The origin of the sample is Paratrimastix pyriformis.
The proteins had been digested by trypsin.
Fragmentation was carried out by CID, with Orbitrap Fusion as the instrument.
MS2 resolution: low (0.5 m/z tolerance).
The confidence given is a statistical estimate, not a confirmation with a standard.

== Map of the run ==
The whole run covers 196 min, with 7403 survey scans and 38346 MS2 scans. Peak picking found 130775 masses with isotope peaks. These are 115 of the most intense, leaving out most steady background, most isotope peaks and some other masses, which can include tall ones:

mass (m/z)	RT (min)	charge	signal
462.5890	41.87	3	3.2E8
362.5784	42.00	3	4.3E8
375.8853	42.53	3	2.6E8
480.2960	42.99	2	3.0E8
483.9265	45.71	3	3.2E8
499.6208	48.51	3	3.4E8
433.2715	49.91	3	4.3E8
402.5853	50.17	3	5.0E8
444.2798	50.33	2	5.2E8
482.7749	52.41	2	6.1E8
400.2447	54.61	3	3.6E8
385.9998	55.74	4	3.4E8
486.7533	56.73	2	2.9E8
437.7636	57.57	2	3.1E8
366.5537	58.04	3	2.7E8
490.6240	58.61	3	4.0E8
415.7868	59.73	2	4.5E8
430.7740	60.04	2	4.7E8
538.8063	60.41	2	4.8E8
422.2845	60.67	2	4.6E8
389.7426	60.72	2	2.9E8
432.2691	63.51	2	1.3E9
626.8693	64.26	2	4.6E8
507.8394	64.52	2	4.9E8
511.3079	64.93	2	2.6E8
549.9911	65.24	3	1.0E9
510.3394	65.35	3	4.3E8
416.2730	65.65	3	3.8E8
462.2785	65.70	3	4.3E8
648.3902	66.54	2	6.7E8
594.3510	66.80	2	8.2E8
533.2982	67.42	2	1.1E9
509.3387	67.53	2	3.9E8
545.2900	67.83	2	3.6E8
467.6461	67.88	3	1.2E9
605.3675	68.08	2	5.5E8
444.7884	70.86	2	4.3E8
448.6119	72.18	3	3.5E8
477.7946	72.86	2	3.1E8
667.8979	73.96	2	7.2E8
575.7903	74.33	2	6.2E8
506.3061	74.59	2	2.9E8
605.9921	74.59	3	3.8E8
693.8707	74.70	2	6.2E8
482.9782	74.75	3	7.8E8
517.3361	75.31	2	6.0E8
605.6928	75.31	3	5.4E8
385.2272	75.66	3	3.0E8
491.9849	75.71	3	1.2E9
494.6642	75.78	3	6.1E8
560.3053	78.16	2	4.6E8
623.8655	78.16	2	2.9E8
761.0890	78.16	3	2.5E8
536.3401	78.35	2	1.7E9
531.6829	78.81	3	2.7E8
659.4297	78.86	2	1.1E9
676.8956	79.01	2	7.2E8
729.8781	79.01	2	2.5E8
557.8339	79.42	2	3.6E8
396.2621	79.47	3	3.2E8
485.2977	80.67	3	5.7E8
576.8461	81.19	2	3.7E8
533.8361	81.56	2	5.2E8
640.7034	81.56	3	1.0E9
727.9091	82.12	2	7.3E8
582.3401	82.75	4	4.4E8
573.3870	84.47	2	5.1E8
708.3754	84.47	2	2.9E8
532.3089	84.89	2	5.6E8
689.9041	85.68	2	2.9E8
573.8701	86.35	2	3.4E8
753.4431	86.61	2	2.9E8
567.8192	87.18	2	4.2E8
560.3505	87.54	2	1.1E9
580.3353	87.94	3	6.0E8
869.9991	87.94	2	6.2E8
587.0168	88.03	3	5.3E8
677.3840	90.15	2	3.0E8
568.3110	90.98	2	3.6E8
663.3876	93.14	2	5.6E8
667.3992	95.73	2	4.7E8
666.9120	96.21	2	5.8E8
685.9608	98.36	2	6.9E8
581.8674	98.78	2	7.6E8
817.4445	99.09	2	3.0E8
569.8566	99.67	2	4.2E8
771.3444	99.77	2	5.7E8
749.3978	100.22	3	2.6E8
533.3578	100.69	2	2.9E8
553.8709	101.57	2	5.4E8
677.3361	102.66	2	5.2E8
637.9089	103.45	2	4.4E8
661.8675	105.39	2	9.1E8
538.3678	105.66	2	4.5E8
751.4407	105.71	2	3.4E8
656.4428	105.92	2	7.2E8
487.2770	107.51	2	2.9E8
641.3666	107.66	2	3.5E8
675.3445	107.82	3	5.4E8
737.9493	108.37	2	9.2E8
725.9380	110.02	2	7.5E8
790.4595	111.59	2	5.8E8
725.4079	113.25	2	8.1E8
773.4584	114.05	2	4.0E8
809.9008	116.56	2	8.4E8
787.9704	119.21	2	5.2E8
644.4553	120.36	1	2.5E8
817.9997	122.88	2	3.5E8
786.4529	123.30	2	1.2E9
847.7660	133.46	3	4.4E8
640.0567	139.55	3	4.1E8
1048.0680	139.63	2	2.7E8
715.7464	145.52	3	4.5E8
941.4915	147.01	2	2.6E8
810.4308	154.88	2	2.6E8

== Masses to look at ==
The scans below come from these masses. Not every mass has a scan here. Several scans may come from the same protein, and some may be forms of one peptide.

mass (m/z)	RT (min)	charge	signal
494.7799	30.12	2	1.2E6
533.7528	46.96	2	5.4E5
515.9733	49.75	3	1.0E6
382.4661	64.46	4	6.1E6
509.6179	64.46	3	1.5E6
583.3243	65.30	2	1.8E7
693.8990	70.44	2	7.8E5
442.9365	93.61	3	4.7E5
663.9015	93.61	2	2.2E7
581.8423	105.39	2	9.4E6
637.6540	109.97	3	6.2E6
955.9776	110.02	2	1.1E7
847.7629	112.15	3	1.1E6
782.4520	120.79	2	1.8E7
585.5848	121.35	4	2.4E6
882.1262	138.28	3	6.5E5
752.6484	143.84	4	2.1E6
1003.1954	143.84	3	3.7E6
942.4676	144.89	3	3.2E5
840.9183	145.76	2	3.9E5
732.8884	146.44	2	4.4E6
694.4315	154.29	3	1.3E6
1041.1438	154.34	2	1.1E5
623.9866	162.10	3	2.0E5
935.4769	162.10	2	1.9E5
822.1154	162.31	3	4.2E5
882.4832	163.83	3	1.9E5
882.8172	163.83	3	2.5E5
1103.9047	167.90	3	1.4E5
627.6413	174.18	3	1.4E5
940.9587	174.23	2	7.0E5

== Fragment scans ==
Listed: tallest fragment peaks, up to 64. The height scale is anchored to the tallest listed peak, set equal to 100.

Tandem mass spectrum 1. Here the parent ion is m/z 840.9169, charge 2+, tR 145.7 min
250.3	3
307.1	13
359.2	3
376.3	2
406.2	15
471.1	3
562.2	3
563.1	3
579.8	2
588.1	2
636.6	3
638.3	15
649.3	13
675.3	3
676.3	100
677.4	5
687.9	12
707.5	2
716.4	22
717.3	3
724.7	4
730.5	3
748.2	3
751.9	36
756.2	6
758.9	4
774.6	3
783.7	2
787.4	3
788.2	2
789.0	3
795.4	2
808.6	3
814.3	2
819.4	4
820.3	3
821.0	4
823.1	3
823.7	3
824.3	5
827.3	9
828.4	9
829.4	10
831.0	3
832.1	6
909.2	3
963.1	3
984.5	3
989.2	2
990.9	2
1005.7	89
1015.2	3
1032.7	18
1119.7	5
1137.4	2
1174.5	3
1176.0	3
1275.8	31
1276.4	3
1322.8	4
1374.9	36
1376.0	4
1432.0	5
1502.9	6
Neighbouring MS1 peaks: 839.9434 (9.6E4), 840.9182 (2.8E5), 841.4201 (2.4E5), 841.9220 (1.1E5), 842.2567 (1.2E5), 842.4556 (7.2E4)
Best match: [TMT6plex]-EFGIPC[Carbamidomethyl]VSGVVGAC[Carbamidomethyl]
Est. probability: 0.99
Other candidates: n/a
Protein: Phosphoenolpyruvate synthase (PAPYR_4885, A0ABQ8UKY7)
Annotated peaks: 250.3 -> y2, 307.1 -> y3, 359.2 -> b1, 406.2 -> y4, 649.3 -> y7, 676.3 -> b4, 677.4 -> b4+i, 730.5 -> y8-H2O, 832.1 -> precursor-H2O²⁺, 1005.7 -> y10, 1032.7 -> b7, 1119.7 -> b8, 1275.8 -> b10, 1322.8 -> y13, 1374.9 -> b11, 1376.0 -> b11+i, 1432.0 -> b12, 1502.9 -> b13

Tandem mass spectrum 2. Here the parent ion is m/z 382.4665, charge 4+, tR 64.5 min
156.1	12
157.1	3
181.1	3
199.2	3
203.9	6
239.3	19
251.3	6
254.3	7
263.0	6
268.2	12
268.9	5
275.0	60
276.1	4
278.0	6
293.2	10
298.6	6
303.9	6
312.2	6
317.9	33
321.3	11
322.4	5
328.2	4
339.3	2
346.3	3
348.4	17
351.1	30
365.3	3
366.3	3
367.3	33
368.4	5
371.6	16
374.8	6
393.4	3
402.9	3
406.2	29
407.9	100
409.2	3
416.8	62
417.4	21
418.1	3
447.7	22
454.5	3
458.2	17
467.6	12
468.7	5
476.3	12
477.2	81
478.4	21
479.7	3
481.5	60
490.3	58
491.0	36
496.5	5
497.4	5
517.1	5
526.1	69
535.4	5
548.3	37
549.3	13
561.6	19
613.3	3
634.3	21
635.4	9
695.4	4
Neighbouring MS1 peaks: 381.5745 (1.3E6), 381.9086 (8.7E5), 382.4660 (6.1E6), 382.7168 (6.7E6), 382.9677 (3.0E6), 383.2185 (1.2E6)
Best match: [TMT6plex]-HPAVPTFAAIHH
Est. probability: 0.99
Other candidates: n/a
Protein: inositol-3-phosphate synthase (PAPYR_1227, A0ABQ8USF5)
Annotated peaks: 156.1 -> y1, 239.3 -> y4²⁺, 268.2 -> b3²⁺, 293.2 -> y2, 317.9 -> b4²⁺, 348.4 -> y6²⁺, 367.3 -> b1, 368.4 -> b1+i, 406.2 -> y3, 407.9 -> b6-H2O²⁺, 416.8 -> b6²⁺, 447.7 -> y8²⁺, 458.2 -> b11³⁺, 477.2 -> y4, 478.4 -> y4+i, 481.5 -> b7-H2O²⁺, 490.3 -> b7²⁺, 526.1 -> b8²⁺, 535.4 -> b3, 548.3 -> y5, 549.3 -> y5+i, 561.6 -> b9²⁺, 634.3 -> b4, 635.4 -> b4+i, 695.4 -> y6

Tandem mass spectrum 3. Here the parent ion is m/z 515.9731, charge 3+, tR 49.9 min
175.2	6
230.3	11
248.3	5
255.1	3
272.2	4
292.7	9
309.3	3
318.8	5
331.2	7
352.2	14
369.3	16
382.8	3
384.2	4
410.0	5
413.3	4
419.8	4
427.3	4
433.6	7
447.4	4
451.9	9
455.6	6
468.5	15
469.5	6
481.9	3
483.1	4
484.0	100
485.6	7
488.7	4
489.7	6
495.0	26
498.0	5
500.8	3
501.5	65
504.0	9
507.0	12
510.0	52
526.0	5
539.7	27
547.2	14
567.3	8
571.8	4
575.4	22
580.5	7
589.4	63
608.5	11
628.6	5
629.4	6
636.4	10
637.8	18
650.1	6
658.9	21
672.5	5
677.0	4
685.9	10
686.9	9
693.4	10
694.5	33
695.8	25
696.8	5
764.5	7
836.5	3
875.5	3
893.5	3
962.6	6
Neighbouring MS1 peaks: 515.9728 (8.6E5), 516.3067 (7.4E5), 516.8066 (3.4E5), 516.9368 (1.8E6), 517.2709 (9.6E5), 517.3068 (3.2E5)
Best match: [TMT6plex]-TPRPTAGPAVPPR
Est. probability: 0.99
Other candidates: n/a
Protein: Phosphoenolpyruvate synthase (PAPYR_4885, A0ABQ8UKY7)
Annotated peaks: 175.2 -> y1, 272.2 -> y2, 292.7 -> b3²⁺, 318.8 -> y6²⁺, 331.2 -> b1, 352.2 -> y3-NH3, 369.3 -> y3, 427.3 -> b6²⁺, 468.5 -> y4, 469.5 -> y4+i, 481.9 -> y10²⁺, 510.0 -> precursor-H2O³⁺, 539.7 -> b9²⁺, 589.4 -> b10²⁺, 608.5 -> y12²⁺, 636.4 -> y6, 637.8 -> b11²⁺, 693.4 -> y7, 962.6 -> y10

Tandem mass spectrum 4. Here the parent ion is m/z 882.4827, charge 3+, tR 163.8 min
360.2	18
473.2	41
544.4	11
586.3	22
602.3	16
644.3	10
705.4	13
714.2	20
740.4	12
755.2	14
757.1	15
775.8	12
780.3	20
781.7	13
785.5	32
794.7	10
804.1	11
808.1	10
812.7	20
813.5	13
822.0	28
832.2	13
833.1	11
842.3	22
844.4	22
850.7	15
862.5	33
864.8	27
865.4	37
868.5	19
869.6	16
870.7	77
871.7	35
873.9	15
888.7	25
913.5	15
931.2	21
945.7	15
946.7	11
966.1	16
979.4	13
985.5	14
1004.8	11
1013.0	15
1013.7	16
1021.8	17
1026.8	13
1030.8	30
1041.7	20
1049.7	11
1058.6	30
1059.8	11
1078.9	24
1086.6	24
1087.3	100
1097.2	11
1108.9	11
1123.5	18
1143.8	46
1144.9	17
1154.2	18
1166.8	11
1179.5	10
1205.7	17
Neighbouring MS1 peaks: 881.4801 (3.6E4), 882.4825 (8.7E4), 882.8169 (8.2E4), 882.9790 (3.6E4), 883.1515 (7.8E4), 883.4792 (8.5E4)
Best match: [TMT6plex]-LGLMMIGLGGNN[Deamidated]GTTVTAQILANR
Est. probability: 0.80
Other candidates: [TMT6plex]-LGLMMIGLGGN[Deamidated]NGTTVTAQILANR (0.15)
The fragments leave the site open.
Protein: inositol-3-phosphate synthase (PAPYR_1227, A0ABQ8USF5)
Annotated peaks for the leading candidate: 360.2 -> y3, 473.2 -> y4, 586.3 -> y5, 644.3 -> b4, 785.5 -> y7, 794.7 -> y16²⁺, 868.5 -> y8-H2O, 931.2 -> b17²⁺, 985.5 -> y9, 1030.8 -> b19²⁺, 1058.6 -> b8, 1059.8 -> b8+i, 1086.6 -> y10, 1087.3 -> b20²⁺, 1123.5 -> y22²⁺, 1143.8 -> b21²⁺

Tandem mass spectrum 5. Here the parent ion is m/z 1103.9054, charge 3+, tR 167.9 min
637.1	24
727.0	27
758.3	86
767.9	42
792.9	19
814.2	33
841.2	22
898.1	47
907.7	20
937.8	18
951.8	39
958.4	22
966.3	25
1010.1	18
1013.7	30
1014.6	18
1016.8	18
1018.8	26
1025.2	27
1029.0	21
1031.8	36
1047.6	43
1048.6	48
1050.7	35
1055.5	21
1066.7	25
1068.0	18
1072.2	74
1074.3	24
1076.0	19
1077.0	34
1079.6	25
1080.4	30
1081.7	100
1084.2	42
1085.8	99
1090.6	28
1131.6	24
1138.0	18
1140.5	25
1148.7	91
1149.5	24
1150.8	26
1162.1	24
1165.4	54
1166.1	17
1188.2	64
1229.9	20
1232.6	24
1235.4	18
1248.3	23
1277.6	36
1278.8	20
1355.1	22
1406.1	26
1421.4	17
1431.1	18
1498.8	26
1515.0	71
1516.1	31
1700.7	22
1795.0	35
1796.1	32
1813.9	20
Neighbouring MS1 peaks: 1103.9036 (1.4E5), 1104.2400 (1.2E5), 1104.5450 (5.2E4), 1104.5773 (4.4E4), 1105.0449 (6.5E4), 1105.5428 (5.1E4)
Best match: [TMT6plex]-EETLTSC[Carbamidomethyl]NIQEM[Oxidation]LPGLVTPLSLSVFER selected as M+1
Est. probability: 0.90
Other candidates: n/a
Protein: Phosphoenolpyruvate synthase (PAPYR_4885, A0ABQ8UKY7)
Annotated peaks: 758.3 -> y14²⁺, 898.1 -> b13²⁺, 937.8 -> b14-H2O²⁺, 1016.8 -> y18²⁺, 1031.8 -> b16²⁺, 1047.6 -> y9, 1050.7 -> b7, 1072.2 -> b17-H2O²⁺, 1131.6 -> b18²⁺ or y10-NH3, 1148.7 -> y10, 1149.5 -> y10+i, 1277.6 -> b9, 1278.8 -> b9+i, 1515.0 -> y14, 1516.1 -> y14+i, 1795.0 -> b13, 1796.1 -> b13+i

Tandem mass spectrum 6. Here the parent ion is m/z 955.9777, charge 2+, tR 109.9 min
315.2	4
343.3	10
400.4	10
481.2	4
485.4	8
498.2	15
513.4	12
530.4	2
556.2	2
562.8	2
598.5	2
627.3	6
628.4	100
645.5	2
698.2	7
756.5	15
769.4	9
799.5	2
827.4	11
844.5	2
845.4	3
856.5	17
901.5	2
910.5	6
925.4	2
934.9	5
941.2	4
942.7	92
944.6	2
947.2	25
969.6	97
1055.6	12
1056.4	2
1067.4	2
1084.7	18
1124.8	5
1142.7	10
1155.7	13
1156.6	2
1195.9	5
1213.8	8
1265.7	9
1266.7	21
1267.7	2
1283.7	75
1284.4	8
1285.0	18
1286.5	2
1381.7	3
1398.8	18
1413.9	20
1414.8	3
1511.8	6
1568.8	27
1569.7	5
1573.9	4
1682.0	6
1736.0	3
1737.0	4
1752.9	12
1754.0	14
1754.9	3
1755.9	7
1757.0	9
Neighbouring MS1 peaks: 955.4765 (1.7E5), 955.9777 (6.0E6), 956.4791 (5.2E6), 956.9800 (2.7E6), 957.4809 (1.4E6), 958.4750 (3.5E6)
Best match: [TMT6plex]-LGLDQADLSAAEC[Carbamidomethyl]YR
Est. probability: 0.99
Other candidates: n/a
Protein: a variant or close relative of Phosphoenolpyruvate synthase (PAPYR_4885, A0ABQ8UKY7)
Annotated peaks: 315.2 -> a1, 343.3 -> b1, 400.4 -> b2, 481.2 -> y3-NH3, 485.4 -> a3 or y8²⁺, 498.2 -> y3, 513.4 -> b3, 627.3 -> y4, 628.4 -> b4, 698.2 -> y5, 756.5 -> b5, 769.4 -> y6, 799.5 -> a6, 827.4 -> b6, 856.5 -> y7, 925.4 -> b7-NH3, 942.7 -> b7, 947.2 -> precursor-H2O²⁺, 969.6 -> y8, 1055.6 -> b8, 1067.4 -> y9-NH3, 1084.7 -> y9, 1124.8 -> b9-H2O, 1142.7 -> b9, 1155.7 -> y10, 1156.6 -> y10+i, 1195.9 -> b10-H2O, 1213.8 -> b10, 1265.7 -> y11-H2O, 1266.7 -> y11-NH3 or b11-H2O, 1283.7 -> y11, 1285.0 -> b11, 1381.7 -> y12-NH3, 1398.8 -> y12, 1413.9 -> b12, 1414.8 -> b12+i, 1511.8 -> y13, 1568.8 -> y14, 1569.7 -> y14+i, 1573.9 -> b13, 1737.0 -> b14

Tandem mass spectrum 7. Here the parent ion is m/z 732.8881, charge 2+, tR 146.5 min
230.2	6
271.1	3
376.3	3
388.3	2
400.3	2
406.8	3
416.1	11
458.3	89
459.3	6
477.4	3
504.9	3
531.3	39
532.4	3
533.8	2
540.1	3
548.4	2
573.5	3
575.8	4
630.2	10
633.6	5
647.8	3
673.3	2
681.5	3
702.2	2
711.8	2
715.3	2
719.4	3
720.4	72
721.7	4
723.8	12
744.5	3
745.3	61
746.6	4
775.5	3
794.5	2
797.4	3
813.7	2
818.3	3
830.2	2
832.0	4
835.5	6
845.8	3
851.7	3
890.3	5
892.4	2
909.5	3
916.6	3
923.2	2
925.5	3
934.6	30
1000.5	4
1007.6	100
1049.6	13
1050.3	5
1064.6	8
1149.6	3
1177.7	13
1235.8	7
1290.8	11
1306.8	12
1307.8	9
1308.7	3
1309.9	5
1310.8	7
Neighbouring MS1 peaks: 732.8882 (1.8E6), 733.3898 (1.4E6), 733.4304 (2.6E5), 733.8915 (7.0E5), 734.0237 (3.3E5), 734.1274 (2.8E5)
Best match: [TMT6plex]-WDVDFDGLLR
Est. probability: 0.99
Other candidates: n/a
Protein: Phosphoenolpyruvate synthase (PAPYR_4885, A0ABQ8UKY7)
Annotated peaks: 388.3 -> a1, 416.1 -> b1, 458.3 -> y4, 459.3 -> y4+i, 531.3 -> b2, 532.4 -> b2+i, 573.5 -> y5, 630.2 -> b3, 720.4 -> y6, 723.8 -> precursor-H2O²⁺, 745.3 -> b4, 835.5 -> y7, 892.4 -> b5, 916.6 -> y8-H2O, 934.6 -> y8, 1007.6 -> b6, 1049.6 -> y9, 1064.6 -> b7, 1149.6 -> a8, 1177.7 -> b8, 1290.8 -> b9

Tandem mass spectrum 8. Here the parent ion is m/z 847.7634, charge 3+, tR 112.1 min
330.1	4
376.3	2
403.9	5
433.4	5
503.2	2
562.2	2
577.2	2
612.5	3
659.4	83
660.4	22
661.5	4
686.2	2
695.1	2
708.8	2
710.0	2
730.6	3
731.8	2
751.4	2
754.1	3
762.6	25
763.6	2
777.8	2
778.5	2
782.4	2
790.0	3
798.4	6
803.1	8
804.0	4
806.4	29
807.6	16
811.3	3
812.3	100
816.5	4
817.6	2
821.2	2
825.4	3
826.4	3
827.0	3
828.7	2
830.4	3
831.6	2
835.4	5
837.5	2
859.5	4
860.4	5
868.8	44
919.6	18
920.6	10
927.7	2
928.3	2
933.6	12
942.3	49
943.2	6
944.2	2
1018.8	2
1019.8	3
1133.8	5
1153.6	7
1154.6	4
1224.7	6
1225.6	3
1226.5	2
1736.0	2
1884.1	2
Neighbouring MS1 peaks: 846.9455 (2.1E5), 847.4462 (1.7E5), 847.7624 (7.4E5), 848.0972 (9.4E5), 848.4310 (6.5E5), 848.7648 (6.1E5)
Best match: [TMT6plex]-SSVC[Carbamidomethyl]DDM[Oxidation]IAGNQVLFPEGK[TMT6plex]
Est. probability: 0.99
Other candidates: n/a
Protein: inositol-3-phosphate synthase (PAPYR_1227, A0ABQ8USF5)
Annotated peaks: 403.9 -> y5²⁺, 433.4 -> y2, 503.2 -> b3, 562.2 -> y3, 659.4 -> y4, 660.4 -> y4+i, 695.1 -> y11²⁺, 751.4 -> y12²⁺, 762.6 -> b12²⁺, 778.5 -> b5, 803.1 -> b13-H2O²⁺, 806.4 -> y5, 807.6 -> y5+i, 812.3 -> b13²⁺, 859.5 -> b14-H2O²⁺, 868.8 -> b14²⁺, 919.6 -> y6, 920.6 -> y6+i, 942.3 -> b15²⁺, 1018.8 -> y7, 1153.6 -> b8, 1154.6 -> b8+i, 1224.7 -> b9, 1225.6 -> b9+i, 1736.0 -> b14

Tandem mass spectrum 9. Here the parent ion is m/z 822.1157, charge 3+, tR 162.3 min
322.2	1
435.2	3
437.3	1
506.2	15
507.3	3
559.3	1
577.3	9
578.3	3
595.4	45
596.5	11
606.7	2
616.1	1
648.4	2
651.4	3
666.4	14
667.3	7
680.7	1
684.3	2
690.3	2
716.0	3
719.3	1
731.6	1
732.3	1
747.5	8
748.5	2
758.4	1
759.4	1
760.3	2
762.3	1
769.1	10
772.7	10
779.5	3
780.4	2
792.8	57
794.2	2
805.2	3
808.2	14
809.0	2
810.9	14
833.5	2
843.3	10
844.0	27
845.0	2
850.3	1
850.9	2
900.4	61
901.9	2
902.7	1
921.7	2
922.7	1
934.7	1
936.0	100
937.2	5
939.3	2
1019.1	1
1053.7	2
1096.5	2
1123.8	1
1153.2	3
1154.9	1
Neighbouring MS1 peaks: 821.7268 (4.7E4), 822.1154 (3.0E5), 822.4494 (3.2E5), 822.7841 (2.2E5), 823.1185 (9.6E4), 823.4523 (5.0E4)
Best match: [TMT6plex]-FAEAVPEGSLAELAALAPSHLAA
Est. probability: 0.90
Other candidates: n/a
Protein: Phosphoenolpyruvate synthase (PAPYR_4885, A0ABQ8UKY7)
Annotated peaks: 577.3 -> b3, 578.3 -> b3+i, 595.4 -> y6, 596.5 -> y6+i, 651.4 -> b11²⁺, 666.4 -> y7, 667.3 -> y7+i, 716.0 -> b12²⁺, 747.5 -> b5, 748.5 -> b5+i, 772.7 -> b13²⁺, 779.5 -> y8, 780.4 -> y8+i, 808.2 -> b14²⁺, 810.9 -> y17²⁺, 843.3 -> b15²⁺, 900.4 -> b16²⁺, 921.7 -> y10, 922.7 -> y10+i, 936.0 -> b17²⁺

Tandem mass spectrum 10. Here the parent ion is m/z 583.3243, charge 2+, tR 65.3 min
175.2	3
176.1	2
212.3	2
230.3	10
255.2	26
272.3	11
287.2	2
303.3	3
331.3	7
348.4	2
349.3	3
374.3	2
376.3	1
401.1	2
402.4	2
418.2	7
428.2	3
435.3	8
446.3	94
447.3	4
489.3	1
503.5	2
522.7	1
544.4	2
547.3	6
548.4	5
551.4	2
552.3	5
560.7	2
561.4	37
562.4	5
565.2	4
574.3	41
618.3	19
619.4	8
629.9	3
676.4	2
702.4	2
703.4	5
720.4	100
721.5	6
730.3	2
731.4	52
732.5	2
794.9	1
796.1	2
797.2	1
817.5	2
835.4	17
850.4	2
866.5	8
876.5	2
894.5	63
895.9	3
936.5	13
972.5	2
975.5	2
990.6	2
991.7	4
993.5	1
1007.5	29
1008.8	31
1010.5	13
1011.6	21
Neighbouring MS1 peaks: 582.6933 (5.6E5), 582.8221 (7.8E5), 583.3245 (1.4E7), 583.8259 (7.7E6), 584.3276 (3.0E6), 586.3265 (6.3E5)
Best match: [TMT6plex]-TDTALYPR
Est. probability: 0.99
Other candidates: n/a
Protein: Phosphoenolpyruvate synthase (PAPYR_4885, A0ABQ8UKY7)
Annotated peaks: 175.2 -> y1, 255.2 -> y2-NH3, 272.3 -> y2, 303.3 -> a1, 331.3 -> b1, 428.2 -> b2-H2O, 435.3 -> y3, 446.3 -> b2, 447.3 -> b2+i, 547.3 -> b3, 574.3 -> precursor-H2O²⁺, 618.3 -> b4, 619.4 -> y5, 720.4 -> y6, 721.5 -> y6+i, 731.4 -> b5, 732.5 -> b5+i, 835.4 -> y7, 866.5 -> a6, 876.5 -> b6-H2O, 894.5 -> b6, 991.7 -> b7

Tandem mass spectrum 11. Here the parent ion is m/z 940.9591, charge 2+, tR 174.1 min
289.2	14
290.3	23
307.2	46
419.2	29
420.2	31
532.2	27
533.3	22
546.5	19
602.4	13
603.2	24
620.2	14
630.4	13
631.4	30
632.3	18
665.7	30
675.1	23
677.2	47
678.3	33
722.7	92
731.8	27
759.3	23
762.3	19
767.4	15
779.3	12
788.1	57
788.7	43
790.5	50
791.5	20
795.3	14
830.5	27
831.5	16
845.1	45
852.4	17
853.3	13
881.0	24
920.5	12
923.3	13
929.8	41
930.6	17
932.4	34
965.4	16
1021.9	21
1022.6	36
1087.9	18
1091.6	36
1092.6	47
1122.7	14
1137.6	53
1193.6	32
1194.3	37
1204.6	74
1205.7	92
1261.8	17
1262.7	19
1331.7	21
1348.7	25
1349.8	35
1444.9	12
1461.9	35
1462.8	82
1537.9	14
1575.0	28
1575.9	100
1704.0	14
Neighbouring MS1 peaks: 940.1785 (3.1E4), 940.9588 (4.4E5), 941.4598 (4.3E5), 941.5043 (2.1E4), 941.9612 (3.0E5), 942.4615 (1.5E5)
Best match: [TMT6plex]-DGPMEANFLGSLLQC[Carbamidomethyl]
Est. probability: 0.99
Other candidates: n/a
Protein: inositol-3-phosphate synthase (PAPYR_1227, A0ABQ8USF5)
Annotated peaks: 289.2 -> y2-H2O, 290.3 -> y2-NH3, 307.2 -> y2, 420.2 -> y3, 602.4 -> a4 or y5-H2O, 620.2 -> y5, 630.4 -> b4, 677.2 -> y6, 759.3 -> b5, 790.5 -> y7, 791.5 -> y7+i, 830.5 -> b6, 831.5 -> b6+i, 920.5 -> y8-NH3, 932.4 -> precursor-H2O²⁺, 1091.6 -> b8, 1122.7 -> y10, 1204.6 -> b9, 1261.8 -> b10, 1331.7 -> b11-NH3, 1348.7 -> b11, 1444.9 -> b12-NH3, 1461.9 -> b12, 1575.0 -> b13

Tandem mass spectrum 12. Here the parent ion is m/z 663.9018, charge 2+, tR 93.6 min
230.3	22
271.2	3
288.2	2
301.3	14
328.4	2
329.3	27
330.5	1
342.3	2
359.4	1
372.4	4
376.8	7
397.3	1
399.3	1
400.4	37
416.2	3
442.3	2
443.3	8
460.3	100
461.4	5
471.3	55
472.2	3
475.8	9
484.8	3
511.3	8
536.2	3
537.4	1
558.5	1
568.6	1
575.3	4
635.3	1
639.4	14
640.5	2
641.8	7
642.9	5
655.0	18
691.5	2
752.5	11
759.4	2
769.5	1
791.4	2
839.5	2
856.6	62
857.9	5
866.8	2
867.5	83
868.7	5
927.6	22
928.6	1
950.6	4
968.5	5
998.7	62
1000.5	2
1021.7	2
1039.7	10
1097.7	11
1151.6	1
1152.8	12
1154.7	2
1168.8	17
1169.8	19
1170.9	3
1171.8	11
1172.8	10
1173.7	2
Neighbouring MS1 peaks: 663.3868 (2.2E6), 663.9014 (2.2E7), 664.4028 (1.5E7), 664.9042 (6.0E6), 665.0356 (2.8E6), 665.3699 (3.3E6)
Best match: [TMT6plex]-VAAPAIDTALR
Est. probability: 0.99
Other candidates: n/a
Protein: Phosphoenolpyruvate synthase (PAPYR_4885, A0ABQ8UKY7)
Annotated peaks: 271.2 -> y2-NH3, 288.2 -> y2, 301.3 -> a1, 329.3 -> b1, 342.3 -> y3-NH3, 359.4 -> y3, 372.4 -> a2, 400.4 -> b2, 442.3 -> y4-H2O, 460.3 -> y4, 461.4 -> y4+i, 471.3 -> b3, 472.2 -> b3+i, 575.3 -> y5, 639.4 -> b5, 640.5 -> b5+i, 655.0 -> precursor-H2O²⁺, 752.5 -> b6, 759.4 -> y7, 856.6 -> y8, 867.5 -> b7, 868.7 -> b7+i, 927.6 -> y9, 928.6 -> y9+i, 950.6 -> b8-H2O, 968.5 -> b8, 998.7 -> y10, 1021.7 -> b9-H2O, 1039.7 -> b9, 1152.8 -> b10

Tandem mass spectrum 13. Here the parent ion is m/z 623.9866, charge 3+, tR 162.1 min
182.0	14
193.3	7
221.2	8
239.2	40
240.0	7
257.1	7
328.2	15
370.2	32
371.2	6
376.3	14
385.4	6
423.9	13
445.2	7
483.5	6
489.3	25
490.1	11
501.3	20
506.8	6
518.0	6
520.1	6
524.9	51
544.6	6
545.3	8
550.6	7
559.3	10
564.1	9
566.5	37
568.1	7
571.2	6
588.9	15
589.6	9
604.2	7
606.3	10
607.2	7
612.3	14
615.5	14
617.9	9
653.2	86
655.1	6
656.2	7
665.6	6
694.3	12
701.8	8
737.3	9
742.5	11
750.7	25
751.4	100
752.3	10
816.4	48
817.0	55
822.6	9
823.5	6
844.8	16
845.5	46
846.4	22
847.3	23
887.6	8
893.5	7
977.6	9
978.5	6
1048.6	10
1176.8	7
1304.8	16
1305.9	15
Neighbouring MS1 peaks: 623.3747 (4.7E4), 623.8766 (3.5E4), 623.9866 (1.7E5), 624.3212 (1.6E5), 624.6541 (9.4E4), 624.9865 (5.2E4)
Best match: [TMT6plex]-LFVDAAMAQQPVMGY
Est. probability: 0.99
Other candidates: n/a
Protein: Phosphoenolpyruvate synthase (PAPYR_4885, A0ABQ8UKY7)
Annotated peaks: 182.0 -> y1, 221.2 -> y2-H2O, 239.2 -> y2, 370.2 -> y3, 371.2 -> y3+i, 423.9 -> b6²⁺, 489.3 -> b7²⁺, 524.9 -> b8²⁺, 566.5 -> y5, 588.9 -> b9²⁺, 653.2 -> b10²⁺, 694.3 -> y6, 701.8 -> b11²⁺, 751.4 -> b12²⁺, 816.4 -> b13²⁺, 822.6 -> y7, 893.5 -> y8, 977.6 -> b7, 978.5 -> b7+i, 1048.6 -> b8, 1176.8 -> b9, 1304.8 -> b10, 1305.9 -> b10+i

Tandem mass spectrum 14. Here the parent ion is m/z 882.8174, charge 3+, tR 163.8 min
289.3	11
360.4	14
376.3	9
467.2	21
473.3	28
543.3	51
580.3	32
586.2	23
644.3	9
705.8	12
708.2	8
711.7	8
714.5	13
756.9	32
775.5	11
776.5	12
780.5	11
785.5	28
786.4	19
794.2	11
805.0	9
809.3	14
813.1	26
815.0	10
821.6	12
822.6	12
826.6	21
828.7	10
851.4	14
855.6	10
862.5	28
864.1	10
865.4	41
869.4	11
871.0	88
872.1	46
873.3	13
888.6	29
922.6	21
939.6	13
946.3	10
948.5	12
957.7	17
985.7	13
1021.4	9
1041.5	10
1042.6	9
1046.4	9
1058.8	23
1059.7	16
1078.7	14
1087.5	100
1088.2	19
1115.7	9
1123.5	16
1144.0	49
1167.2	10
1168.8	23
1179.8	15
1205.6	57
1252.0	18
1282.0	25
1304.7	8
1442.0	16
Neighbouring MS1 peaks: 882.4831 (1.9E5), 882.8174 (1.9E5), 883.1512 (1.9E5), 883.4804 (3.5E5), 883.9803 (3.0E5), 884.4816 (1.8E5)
Best match: [TMT6plex]-LGLMMIGLGGNN[Deamidated]GTTVTAQILANR selected as M+1
Est. probability: 0.75
Other candidates: [TMT6plex]-LGLMMIGLGGN[Deamidated]NGTTVTAQILANR selected as M+1 (0.15)
Protein: inositol-3-phosphate synthase (PAPYR_1227, A0ABQ8USF5)
Annotated peaks for the leading candidate: 289.3 -> y2, 473.3 -> y4, 586.2 -> y5, 714.5 -> y6, 756.9 -> y15-H2O²⁺, 775.5 -> b5, 780.5 -> b14²⁺, 785.5 -> y7, 851.4 -> y17²⁺, 888.6 -> b6, 957.7 -> b18-H2O²⁺, 985.7 -> y9, 1058.8 -> b8 or y21-NH3²⁺, 1087.5 -> b20²⁺, 1115.7 -> b9, 1123.5 -> y22²⁺, 1144.0 -> b21²⁺

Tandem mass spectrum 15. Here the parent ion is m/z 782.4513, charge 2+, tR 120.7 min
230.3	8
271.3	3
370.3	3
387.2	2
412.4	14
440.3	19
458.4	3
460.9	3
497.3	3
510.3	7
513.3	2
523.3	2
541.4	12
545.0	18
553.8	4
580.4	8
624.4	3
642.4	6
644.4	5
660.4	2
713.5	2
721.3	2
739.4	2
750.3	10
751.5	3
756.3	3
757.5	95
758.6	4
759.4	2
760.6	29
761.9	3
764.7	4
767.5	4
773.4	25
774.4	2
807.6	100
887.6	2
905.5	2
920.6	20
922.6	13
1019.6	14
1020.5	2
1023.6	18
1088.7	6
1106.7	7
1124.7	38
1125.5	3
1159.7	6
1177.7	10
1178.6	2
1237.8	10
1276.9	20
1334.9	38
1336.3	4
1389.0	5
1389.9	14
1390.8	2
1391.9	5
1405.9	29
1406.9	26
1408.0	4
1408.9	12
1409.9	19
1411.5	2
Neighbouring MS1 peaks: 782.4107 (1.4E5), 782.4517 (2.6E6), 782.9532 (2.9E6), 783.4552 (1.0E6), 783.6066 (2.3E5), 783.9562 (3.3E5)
Best match: [TMT6plex]-PITTDYVSAVLR
Est. probability: 0.99
Other candidates: n/a
Protein: Phosphoenolpyruvate synthase (PAPYR_4885, A0ABQ8UKY7)
Annotated peaks: 271.3 -> y2-NH3, 370.3 -> y3-NH3, 412.4 -> a2, 440.3 -> b2, 458.4 -> y4, 513.3 -> a3, 541.4 -> b3, 624.4 -> b4-H2O, 642.4 -> b4, 644.4 -> y6, 739.4 -> b5-H2O, 757.5 -> b5, 758.6 -> b5+i, 773.4 -> precursor-H2O²⁺, 807.6 -> y7, 905.5 -> y8-NH3, 920.6 -> b6, 922.6 -> y8, 1019.6 -> b7, 1020.5 -> b7+i, 1023.6 -> y9, 1088.7 -> b8-H2O, 1124.7 -> y10, 1125.5 -> y10+i, 1159.7 -> b9-H2O, 1177.7 -> b9, 1178.6 -> b9+i, 1237.8 -> y11, 1276.9 -> b10, 1389.9 -> b11, 1390.8 -> b11+i

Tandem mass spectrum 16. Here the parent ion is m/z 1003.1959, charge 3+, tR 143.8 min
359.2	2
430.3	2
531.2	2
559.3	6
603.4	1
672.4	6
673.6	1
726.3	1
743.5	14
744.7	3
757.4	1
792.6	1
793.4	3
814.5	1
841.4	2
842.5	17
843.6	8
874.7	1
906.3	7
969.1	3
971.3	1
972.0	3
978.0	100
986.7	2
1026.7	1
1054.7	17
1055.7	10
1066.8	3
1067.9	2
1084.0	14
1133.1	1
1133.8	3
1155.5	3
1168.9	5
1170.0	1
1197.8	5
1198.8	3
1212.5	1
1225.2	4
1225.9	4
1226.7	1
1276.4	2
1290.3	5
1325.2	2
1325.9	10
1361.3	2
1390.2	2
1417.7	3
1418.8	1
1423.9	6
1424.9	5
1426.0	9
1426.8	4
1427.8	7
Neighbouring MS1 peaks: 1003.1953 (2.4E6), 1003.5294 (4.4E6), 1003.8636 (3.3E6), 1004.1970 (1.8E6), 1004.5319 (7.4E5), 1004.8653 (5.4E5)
Best match: [TMT6plex]-EAELAVPDWGMRPEMPAAQLQAVLR
Est. probability: 0.99
Other candidates: n/a
Protein: Phosphoenolpyruvate synthase (PAPYR_4885, A0ABQ8UKY7)
Annotated peaks: 430.3 -> b2, 559.3 -> b3, 672.4 -> b4, 673.6 -> b4+i, 743.5 -> b5, 842.5 -> b6, 843.6 -> b6+i, 906.3 -> b14²⁺, 978.0 -> y17²⁺, 1054.7 -> b8, 1066.8 -> y10, 1067.9 -> y10+i, 1084.0 -> y19²⁺, 1168.9 -> y21²⁺, 1197.8 -> y11, 1198.8 -> y11+i, 1225.2 -> y22²⁺, 1423.9 -> y13, 1424.9 -> y13+i

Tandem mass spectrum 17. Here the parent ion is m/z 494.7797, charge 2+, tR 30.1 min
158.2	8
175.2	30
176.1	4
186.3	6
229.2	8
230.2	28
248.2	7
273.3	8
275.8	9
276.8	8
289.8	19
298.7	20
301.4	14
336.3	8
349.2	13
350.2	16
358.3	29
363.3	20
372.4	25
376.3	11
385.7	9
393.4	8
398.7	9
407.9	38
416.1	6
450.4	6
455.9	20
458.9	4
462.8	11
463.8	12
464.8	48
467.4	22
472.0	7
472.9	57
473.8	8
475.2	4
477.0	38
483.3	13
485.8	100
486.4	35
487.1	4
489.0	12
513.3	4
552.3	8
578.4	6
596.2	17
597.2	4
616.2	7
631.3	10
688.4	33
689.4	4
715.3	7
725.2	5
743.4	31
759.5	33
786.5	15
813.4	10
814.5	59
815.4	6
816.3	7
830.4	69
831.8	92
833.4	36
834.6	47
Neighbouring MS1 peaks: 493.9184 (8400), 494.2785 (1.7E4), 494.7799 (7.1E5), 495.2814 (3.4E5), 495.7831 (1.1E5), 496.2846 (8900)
Best match: [TMT6plex]-AGHTFAR
Est. probability: 0.50
Other candidates: n/a
Protein: Phosphoenolpyruvate synthase (PAPYR_4885, A0ABQ8UKY7), if the peptide is right
Annotated peaks: 175.2 -> y1, 273.3 -> a1, 298.7 -> b4²⁺, 358.3 -> b2, 372.4 -> b5²⁺, 393.4 -> y3, 407.9 -> b6²⁺, 467.4 -> a3, 485.8 -> precursor-H2O²⁺, 578.4 -> b4-H2O, 596.2 -> b4, 597.2 -> b4+i, 631.3 -> y5, 688.4 -> y6, 689.4 -> y6+i, 743.4 -> b5, 786.5 -> a6, 814.5 -> b6, 815.4 -> b6+i

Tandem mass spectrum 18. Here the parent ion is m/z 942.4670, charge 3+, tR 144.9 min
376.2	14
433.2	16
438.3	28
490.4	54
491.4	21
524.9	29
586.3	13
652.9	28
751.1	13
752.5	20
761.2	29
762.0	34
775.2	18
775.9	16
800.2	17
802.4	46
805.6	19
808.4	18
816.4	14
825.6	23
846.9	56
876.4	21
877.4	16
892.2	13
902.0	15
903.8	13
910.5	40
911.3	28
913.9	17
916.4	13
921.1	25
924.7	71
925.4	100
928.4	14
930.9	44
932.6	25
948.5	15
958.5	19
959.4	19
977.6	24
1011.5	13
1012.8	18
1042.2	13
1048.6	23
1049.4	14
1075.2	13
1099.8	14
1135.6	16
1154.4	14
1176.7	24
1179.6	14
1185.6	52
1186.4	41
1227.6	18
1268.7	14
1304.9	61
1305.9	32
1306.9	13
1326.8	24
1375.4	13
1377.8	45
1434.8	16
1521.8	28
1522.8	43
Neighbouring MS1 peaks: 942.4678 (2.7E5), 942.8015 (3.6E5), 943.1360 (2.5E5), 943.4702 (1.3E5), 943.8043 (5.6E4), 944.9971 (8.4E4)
Against scan 13, this peptide measures about 955.44 Da heavier. Recurring here: that scan's b7, b8, b9, b10 and b12²⁺. Moved by the same mass: that scan's y5 to 1521.8 (y13 here).
Best match: [TMT6plex]-LFVDAAMAQQPVM[Oxidation]GYGVSEFTYR
Est. probability: 0.90
Other candidates: n/a
Protein: Phosphoenolpyruvate synthase (PAPYR_4885, A0ABQ8UKY7)
Annotated peaks: 490.4 -> b2, 491.4 -> b2+i, 586.3 -> y4, 751.1 -> b12²⁺, 752.5 -> y13-H2O²⁺, 802.4 -> y6, 825.6 -> y14²⁺, 924.7 -> y16²⁺, 958.5 -> y8, 977.6 -> b7, 1012.8 -> b17²⁺, 1048.6 -> b8, 1176.7 -> b9, 1304.9 -> b10, 1305.9 -> b10+i, 1521.8 -> y13

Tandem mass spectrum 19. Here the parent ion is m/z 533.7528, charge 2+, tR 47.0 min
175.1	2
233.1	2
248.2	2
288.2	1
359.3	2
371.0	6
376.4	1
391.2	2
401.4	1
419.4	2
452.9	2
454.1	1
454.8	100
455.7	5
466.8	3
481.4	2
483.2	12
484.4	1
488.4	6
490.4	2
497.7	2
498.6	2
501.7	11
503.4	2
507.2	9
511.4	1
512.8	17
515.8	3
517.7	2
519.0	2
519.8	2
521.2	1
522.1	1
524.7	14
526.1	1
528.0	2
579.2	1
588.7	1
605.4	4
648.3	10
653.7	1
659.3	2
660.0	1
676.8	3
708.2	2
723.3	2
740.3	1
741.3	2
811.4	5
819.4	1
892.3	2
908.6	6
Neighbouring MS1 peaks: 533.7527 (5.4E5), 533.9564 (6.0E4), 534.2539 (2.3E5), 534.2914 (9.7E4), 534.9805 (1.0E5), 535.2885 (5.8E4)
Best match: TGPYC[Carbamidomethyl]EALR
Est. probability: 0.99
Other candidates: n/a
Protein: Phosphoenolpyruvate synthase (PAPYR_4885, A0ABQ8UKY7)
Annotated peaks: 359.3 -> y3, 419.4 -> b4, 454.8 -> y7²⁺, 483.2 -> y8²⁺, 488.4 -> y4, 524.7 -> precursor-H2O²⁺, 648.3 -> y5, 811.4 -> y6, 908.6 -> y7

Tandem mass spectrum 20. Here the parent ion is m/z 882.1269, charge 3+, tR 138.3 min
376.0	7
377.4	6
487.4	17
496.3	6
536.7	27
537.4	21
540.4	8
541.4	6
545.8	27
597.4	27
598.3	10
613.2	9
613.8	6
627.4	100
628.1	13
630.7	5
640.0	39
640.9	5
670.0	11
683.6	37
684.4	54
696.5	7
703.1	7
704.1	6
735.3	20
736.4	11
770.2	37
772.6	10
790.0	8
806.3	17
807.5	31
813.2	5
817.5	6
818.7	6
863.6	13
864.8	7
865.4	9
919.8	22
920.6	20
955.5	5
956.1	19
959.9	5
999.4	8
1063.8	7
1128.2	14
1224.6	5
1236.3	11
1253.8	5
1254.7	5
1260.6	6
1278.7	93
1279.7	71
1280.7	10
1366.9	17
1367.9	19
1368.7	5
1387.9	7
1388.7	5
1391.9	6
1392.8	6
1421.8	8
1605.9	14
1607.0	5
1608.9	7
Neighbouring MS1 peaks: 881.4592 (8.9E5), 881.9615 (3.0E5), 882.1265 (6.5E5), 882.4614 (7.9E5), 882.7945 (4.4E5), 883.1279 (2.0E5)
Best match: [TMT6plex]-HMVPLPSVYIPDFIASEQSER
Est. probability: 0.99
Other candidates: n/a
Protein: inositol-3-phosphate synthase (PAPYR_1227, A0ABQ8USF5)
Annotated peaks: 496.3 -> b7²⁺, 545.8 -> b8²⁺, 597.4 -> b3, 598.3 -> b3+i, 627.4 -> b9²⁺, 640.0 -> y11²⁺, 683.6 -> b10²⁺, 696.5 -> y12²⁺, 735.3 -> y6, 736.4 -> y6+i, 790.0 -> b12²⁺, 806.3 -> y7, 807.5 -> b5, 863.6 -> b13²⁺, 955.5 -> b15²⁺, 999.4 -> b16²⁺, 1063.8 -> b17²⁺, 1253.8 -> b9, 1254.7 -> b9+i, 1260.6 -> y11-H2O, 1278.7 -> y11, 1279.7 -> y11+i, 1366.9 -> b10, 1391.9 -> y12, 1392.8 -> y12+i

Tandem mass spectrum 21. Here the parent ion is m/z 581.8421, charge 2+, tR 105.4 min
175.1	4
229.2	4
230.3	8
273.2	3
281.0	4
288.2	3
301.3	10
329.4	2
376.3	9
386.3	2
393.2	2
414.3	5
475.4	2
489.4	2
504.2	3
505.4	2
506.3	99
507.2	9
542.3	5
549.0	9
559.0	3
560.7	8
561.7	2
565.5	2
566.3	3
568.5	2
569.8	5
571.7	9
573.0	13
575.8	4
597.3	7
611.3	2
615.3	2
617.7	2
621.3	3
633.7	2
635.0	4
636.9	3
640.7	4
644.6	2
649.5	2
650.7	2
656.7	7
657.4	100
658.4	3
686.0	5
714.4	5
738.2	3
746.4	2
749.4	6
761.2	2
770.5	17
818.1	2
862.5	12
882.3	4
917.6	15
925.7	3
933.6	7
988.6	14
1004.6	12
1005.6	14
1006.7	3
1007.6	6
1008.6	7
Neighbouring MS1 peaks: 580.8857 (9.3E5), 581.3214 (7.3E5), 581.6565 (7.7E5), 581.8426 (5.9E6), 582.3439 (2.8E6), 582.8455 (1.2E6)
Best match: [TMT6plex]-AIQDLFAR
Est. probability: 0.99
Other candidates: n/a
Protein: Phosphoenolpyruvate synthase (PAPYR_4885, A0ABQ8UKY7)
Annotated peaks: 175.1 -> y1, 229.2 -> y2-NH3, 273.2 -> a1, 301.3 -> b1, 386.3 -> a2, 393.2 -> y3, 414.3 -> b2, 506.3 -> y4, 507.2 -> y4+i, 542.3 -> b3, 573.0 -> precursor-H2O²⁺, 621.3 -> y5, 657.4 -> b4, 658.4 -> b4+i, 749.4 -> y6, 770.5 -> b5, 862.5 -> y7, 917.6 -> b6, 988.6 -> b7

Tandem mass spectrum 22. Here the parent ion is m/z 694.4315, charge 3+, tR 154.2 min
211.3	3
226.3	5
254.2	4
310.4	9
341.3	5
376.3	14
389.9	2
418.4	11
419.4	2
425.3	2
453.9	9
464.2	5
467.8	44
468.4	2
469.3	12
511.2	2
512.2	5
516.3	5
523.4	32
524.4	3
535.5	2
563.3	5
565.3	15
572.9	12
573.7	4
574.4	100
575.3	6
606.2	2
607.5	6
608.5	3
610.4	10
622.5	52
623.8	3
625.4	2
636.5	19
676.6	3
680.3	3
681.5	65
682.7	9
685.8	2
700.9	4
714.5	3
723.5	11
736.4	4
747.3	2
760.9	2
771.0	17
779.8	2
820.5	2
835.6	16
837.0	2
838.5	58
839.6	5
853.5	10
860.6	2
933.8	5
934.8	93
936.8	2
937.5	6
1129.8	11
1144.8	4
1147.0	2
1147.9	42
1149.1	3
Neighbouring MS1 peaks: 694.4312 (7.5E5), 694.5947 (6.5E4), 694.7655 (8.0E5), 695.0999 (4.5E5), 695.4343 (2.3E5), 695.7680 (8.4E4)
Best match: [TMT6plex]-APLVAPGVPLVN[Deamidated]SLFK[TMT6plex]
Est. probability: 0.99
Other candidates: n/a
Protein: inositol-3-phosphate synthase (PAPYR_1227, A0ABQ8USF5)
Annotated peaks: 376.3 -> y1, 418.4 -> b7²⁺, 467.8 -> b8²⁺, 469.3 -> y6²⁺, 516.3 -> b9²⁺, 523.4 -> y2, 524.4 -> y2+i, 565.3 -> y8-H2O²⁺, 572.9 -> b10²⁺, 574.4 -> y8²⁺, 610.4 -> b4, 622.5 -> b11²⁺, 636.5 -> y3, 681.5 -> b5, 700.9 -> y11²⁺, 714.5 -> b13-H2O²⁺, 723.5 -> y4, 736.4 -> y12²⁺, 771.0 -> b14-H2O²⁺, 820.5 -> y5-H2O, 835.6 -> b7, 838.5 -> y5, 839.6 -> y5+i, 853.5 -> b15²⁺, 934.8 -> b8, 937.5 -> y6, 1129.8 -> y8-H2O, 1144.8 -> b10, 1147.9 -> y8

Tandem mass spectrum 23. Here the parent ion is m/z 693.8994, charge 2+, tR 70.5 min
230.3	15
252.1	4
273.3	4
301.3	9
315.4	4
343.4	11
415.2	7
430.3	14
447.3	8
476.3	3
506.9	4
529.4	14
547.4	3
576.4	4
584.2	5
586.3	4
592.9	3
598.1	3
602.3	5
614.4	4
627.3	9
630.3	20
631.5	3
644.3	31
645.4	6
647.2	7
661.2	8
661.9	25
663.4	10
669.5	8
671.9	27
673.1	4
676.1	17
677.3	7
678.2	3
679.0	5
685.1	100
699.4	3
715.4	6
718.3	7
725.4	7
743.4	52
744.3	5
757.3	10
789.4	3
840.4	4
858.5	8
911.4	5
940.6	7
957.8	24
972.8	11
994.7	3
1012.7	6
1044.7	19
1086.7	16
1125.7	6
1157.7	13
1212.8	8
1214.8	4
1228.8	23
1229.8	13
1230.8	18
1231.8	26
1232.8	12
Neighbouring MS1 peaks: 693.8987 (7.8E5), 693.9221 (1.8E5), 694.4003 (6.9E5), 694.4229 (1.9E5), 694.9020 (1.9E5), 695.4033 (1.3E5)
Best match: [TMT6plex]-ANNTLPATLSR
Est. probability: 0.99
Other candidates: n/a
Protein: inositol-3-phosphate synthase (PAPYR_1227, A0ABQ8USF5)
Annotated peaks: 273.3 -> a1, 301.3 -> b1, 415.2 -> b2, 476.3 -> y4, 529.4 -> b3, 547.4 -> y5, 602.3 -> a4, 627.3 -> y6-NH3, 630.3 -> b4, 631.5 -> b4+i, 644.3 -> y6, 645.4 -> y6+i, 685.1 -> precursor-H2O²⁺, 715.4 -> a5, 725.4 -> b5-H2O, 743.4 -> b5, 744.3 -> b5+i, 757.3 -> y7, 858.5 -> y8, 911.4 -> b7, 972.8 -> y9, 994.7 -> b8-H2O, 1012.7 -> b8, 1086.7 -> y10, 1125.7 -> b9, 1212.8 -> b10

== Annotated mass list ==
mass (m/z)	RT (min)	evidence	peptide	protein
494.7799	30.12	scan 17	[TMT6plex]-AGHTFAR (uncertain)	Phosphoenolpyruvate synthase (A0ABQ8UKY7), if the peptide is right
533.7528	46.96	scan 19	TGPYC[Carbamidomethyl]EALR	Phosphoenolpyruvate synthase (A0ABQ8UKY7)
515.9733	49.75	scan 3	[TMT6plex]-TPRPTAGPAVPPR	Phosphoenolpyruvate synthase (A0ABQ8UKY7)
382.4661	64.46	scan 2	[TMT6plex]-HPAVPTFAAIHH	inositol-3-phosphate synthase (A0ABQ8USF5)
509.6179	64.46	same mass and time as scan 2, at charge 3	[TMT6plex]-HPAVPTFAAIHH	inositol-3-phosphate synthase (A0ABQ8USF5)
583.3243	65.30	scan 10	[TMT6plex]-TDTALYPR	Phosphoenolpyruvate synthase (A0ABQ8UKY7)
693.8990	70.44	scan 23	[TMT6plex]-ANNTLPATLSR	inositol-3-phosphate synthase (A0ABQ8USF5)
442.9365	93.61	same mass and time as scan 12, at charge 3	[TMT6plex]-VAAPAIDTALR	Phosphoenolpyruvate synthase (A0ABQ8UKY7)
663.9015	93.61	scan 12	[TMT6plex]-VAAPAIDTALR	Phosphoenolpyruvate synthase (A0ABQ8UKY7)
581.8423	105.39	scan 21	[TMT6plex]-AIQDLFAR	Phosphoenolpyruvate synthase (A0ABQ8UKY7)
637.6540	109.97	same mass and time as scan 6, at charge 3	[TMT6plex]-LGLDQADLSAAEC[Carbamidomethyl]YR	a variant or close relative of Phosphoenolpyruvate synthase (A0ABQ8UKY7)
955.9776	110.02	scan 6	[TMT6plex]-LGLDQADLSAAEC[Carbamidomethyl]YR	a variant or close relative of Phosphoenolpyruvate synthase (A0ABQ8UKY7)
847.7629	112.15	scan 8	[TMT6plex]-SSVC[Carbamidomethyl]DDM[Oxidation]IAGNQVLFPEGK[TMT6plex]	inositol-3-phosphate synthase (A0ABQ8USF5)
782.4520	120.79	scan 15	[TMT6plex]-PITTDYVSAVLR	Phosphoenolpyruvate synthase (A0ABQ8UKY7)
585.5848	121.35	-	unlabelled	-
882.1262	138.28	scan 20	[TMT6plex]-HMVPLPSVYIPDFIASEQSER	inositol-3-phosphate synthase (A0ABQ8USF5)
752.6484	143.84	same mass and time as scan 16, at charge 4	[TMT6plex]-EAELAVPDWGMRPEMPAAQLQAVLR	Phosphoenolpyruvate synthase (A0ABQ8UKY7)
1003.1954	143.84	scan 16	[TMT6plex]-EAELAVPDWGMRPEMPAAQLQAVLR	Phosphoenolpyruvate synthase (A0ABQ8UKY7)
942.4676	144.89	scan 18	[TMT6plex]-LFVDAAMAQQPVM[Oxidation]GYGVSEFTYR	Phosphoenolpyruvate synthase (A0ABQ8UKY7)
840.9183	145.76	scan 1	[TMT6plex]-EFGIPC[Carbamidomethyl]VSGVVGAC[Carbamidomethyl]	Phosphoenolpyruvate synthase (A0ABQ8UKY7)
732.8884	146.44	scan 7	[TMT6plex]-WDVDFDGLLR	Phosphoenolpyruvate synthase (A0ABQ8UKY7)
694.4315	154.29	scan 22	[TMT6plex]-APLVAPGVPLVN[Deamidated]SLFK[TMT6plex]	inositol-3-phosphate synthase (A0ABQ8USF5)
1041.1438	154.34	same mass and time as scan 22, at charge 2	[TMT6plex]-APLVAPGVPLVN[Deamidated]SLFK[TMT6plex]	inositol-3-phosphate synthase (A0ABQ8USF5)
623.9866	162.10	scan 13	[TMT6plex]-LFVDAAMAQQPVMGY	Phosphoenolpyruvate synthase (A0ABQ8UKY7)
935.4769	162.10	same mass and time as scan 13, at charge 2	[TMT6plex]-LFVDAAMAQQPVMGY	Phosphoenolpyruvate synthase (A0ABQ8UKY7)
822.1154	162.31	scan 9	[TMT6plex]-FAEAVPEGSLAELAALAPSHLAA	Phosphoenolpyruvate synthase (A0ABQ8UKY7)
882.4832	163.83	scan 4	[TMT6plex]-LGLMMIGLGGNN[Deamidated]GTTVTAQILANR (site uncertain)	inositol-3-phosphate synthase (A0ABQ8USF5)
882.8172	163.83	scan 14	[TMT6plex]-LGLMMIGLGGNN[Deamidated]GTTVTAQILANR selected as M+1 (uncertain)	inositol-3-phosphate synthase (A0ABQ8USF5)
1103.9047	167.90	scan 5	[TMT6plex]-EETLTSC[Carbamidomethyl]NIQEM[Oxidation]LPGLVTPLSLSVFER selected as M+1	Phosphoenolpyruvate synthase (A0ABQ8UKY7)
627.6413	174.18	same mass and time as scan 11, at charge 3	[TMT6plex]-DGPMEANFLGSLLQC[Carbamidomethyl]	inositol-3-phosphate synthase (A0ABQ8USF5)
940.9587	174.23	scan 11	[TMT6plex]-DGPMEANFLGSLLQC[Carbamidomethyl]	inositol-3-phosphate synthase (A0ABQ8USF5)

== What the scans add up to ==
- Scans 1, 3, 5, 6, 7, 9, 10, 12, 13, 15, 16, 18, 19 and 21: 14 peptides of Phosphoenolpyruvate synthase (PAPYR_4885, A0ABQ8UKY7) or of its close relatives. Scan 17 may belong here too.
- Scans 2, 4, 8, 11, 14, 20, 22 and 23: 7 peptides of inositol-3-phosphate synthase (PAPYR_1227, A0ABQ8USF5). These scans cover residues 56-79, 88-102, 167-198, 356-374, 472-487 and 519-530 of its 530 residues.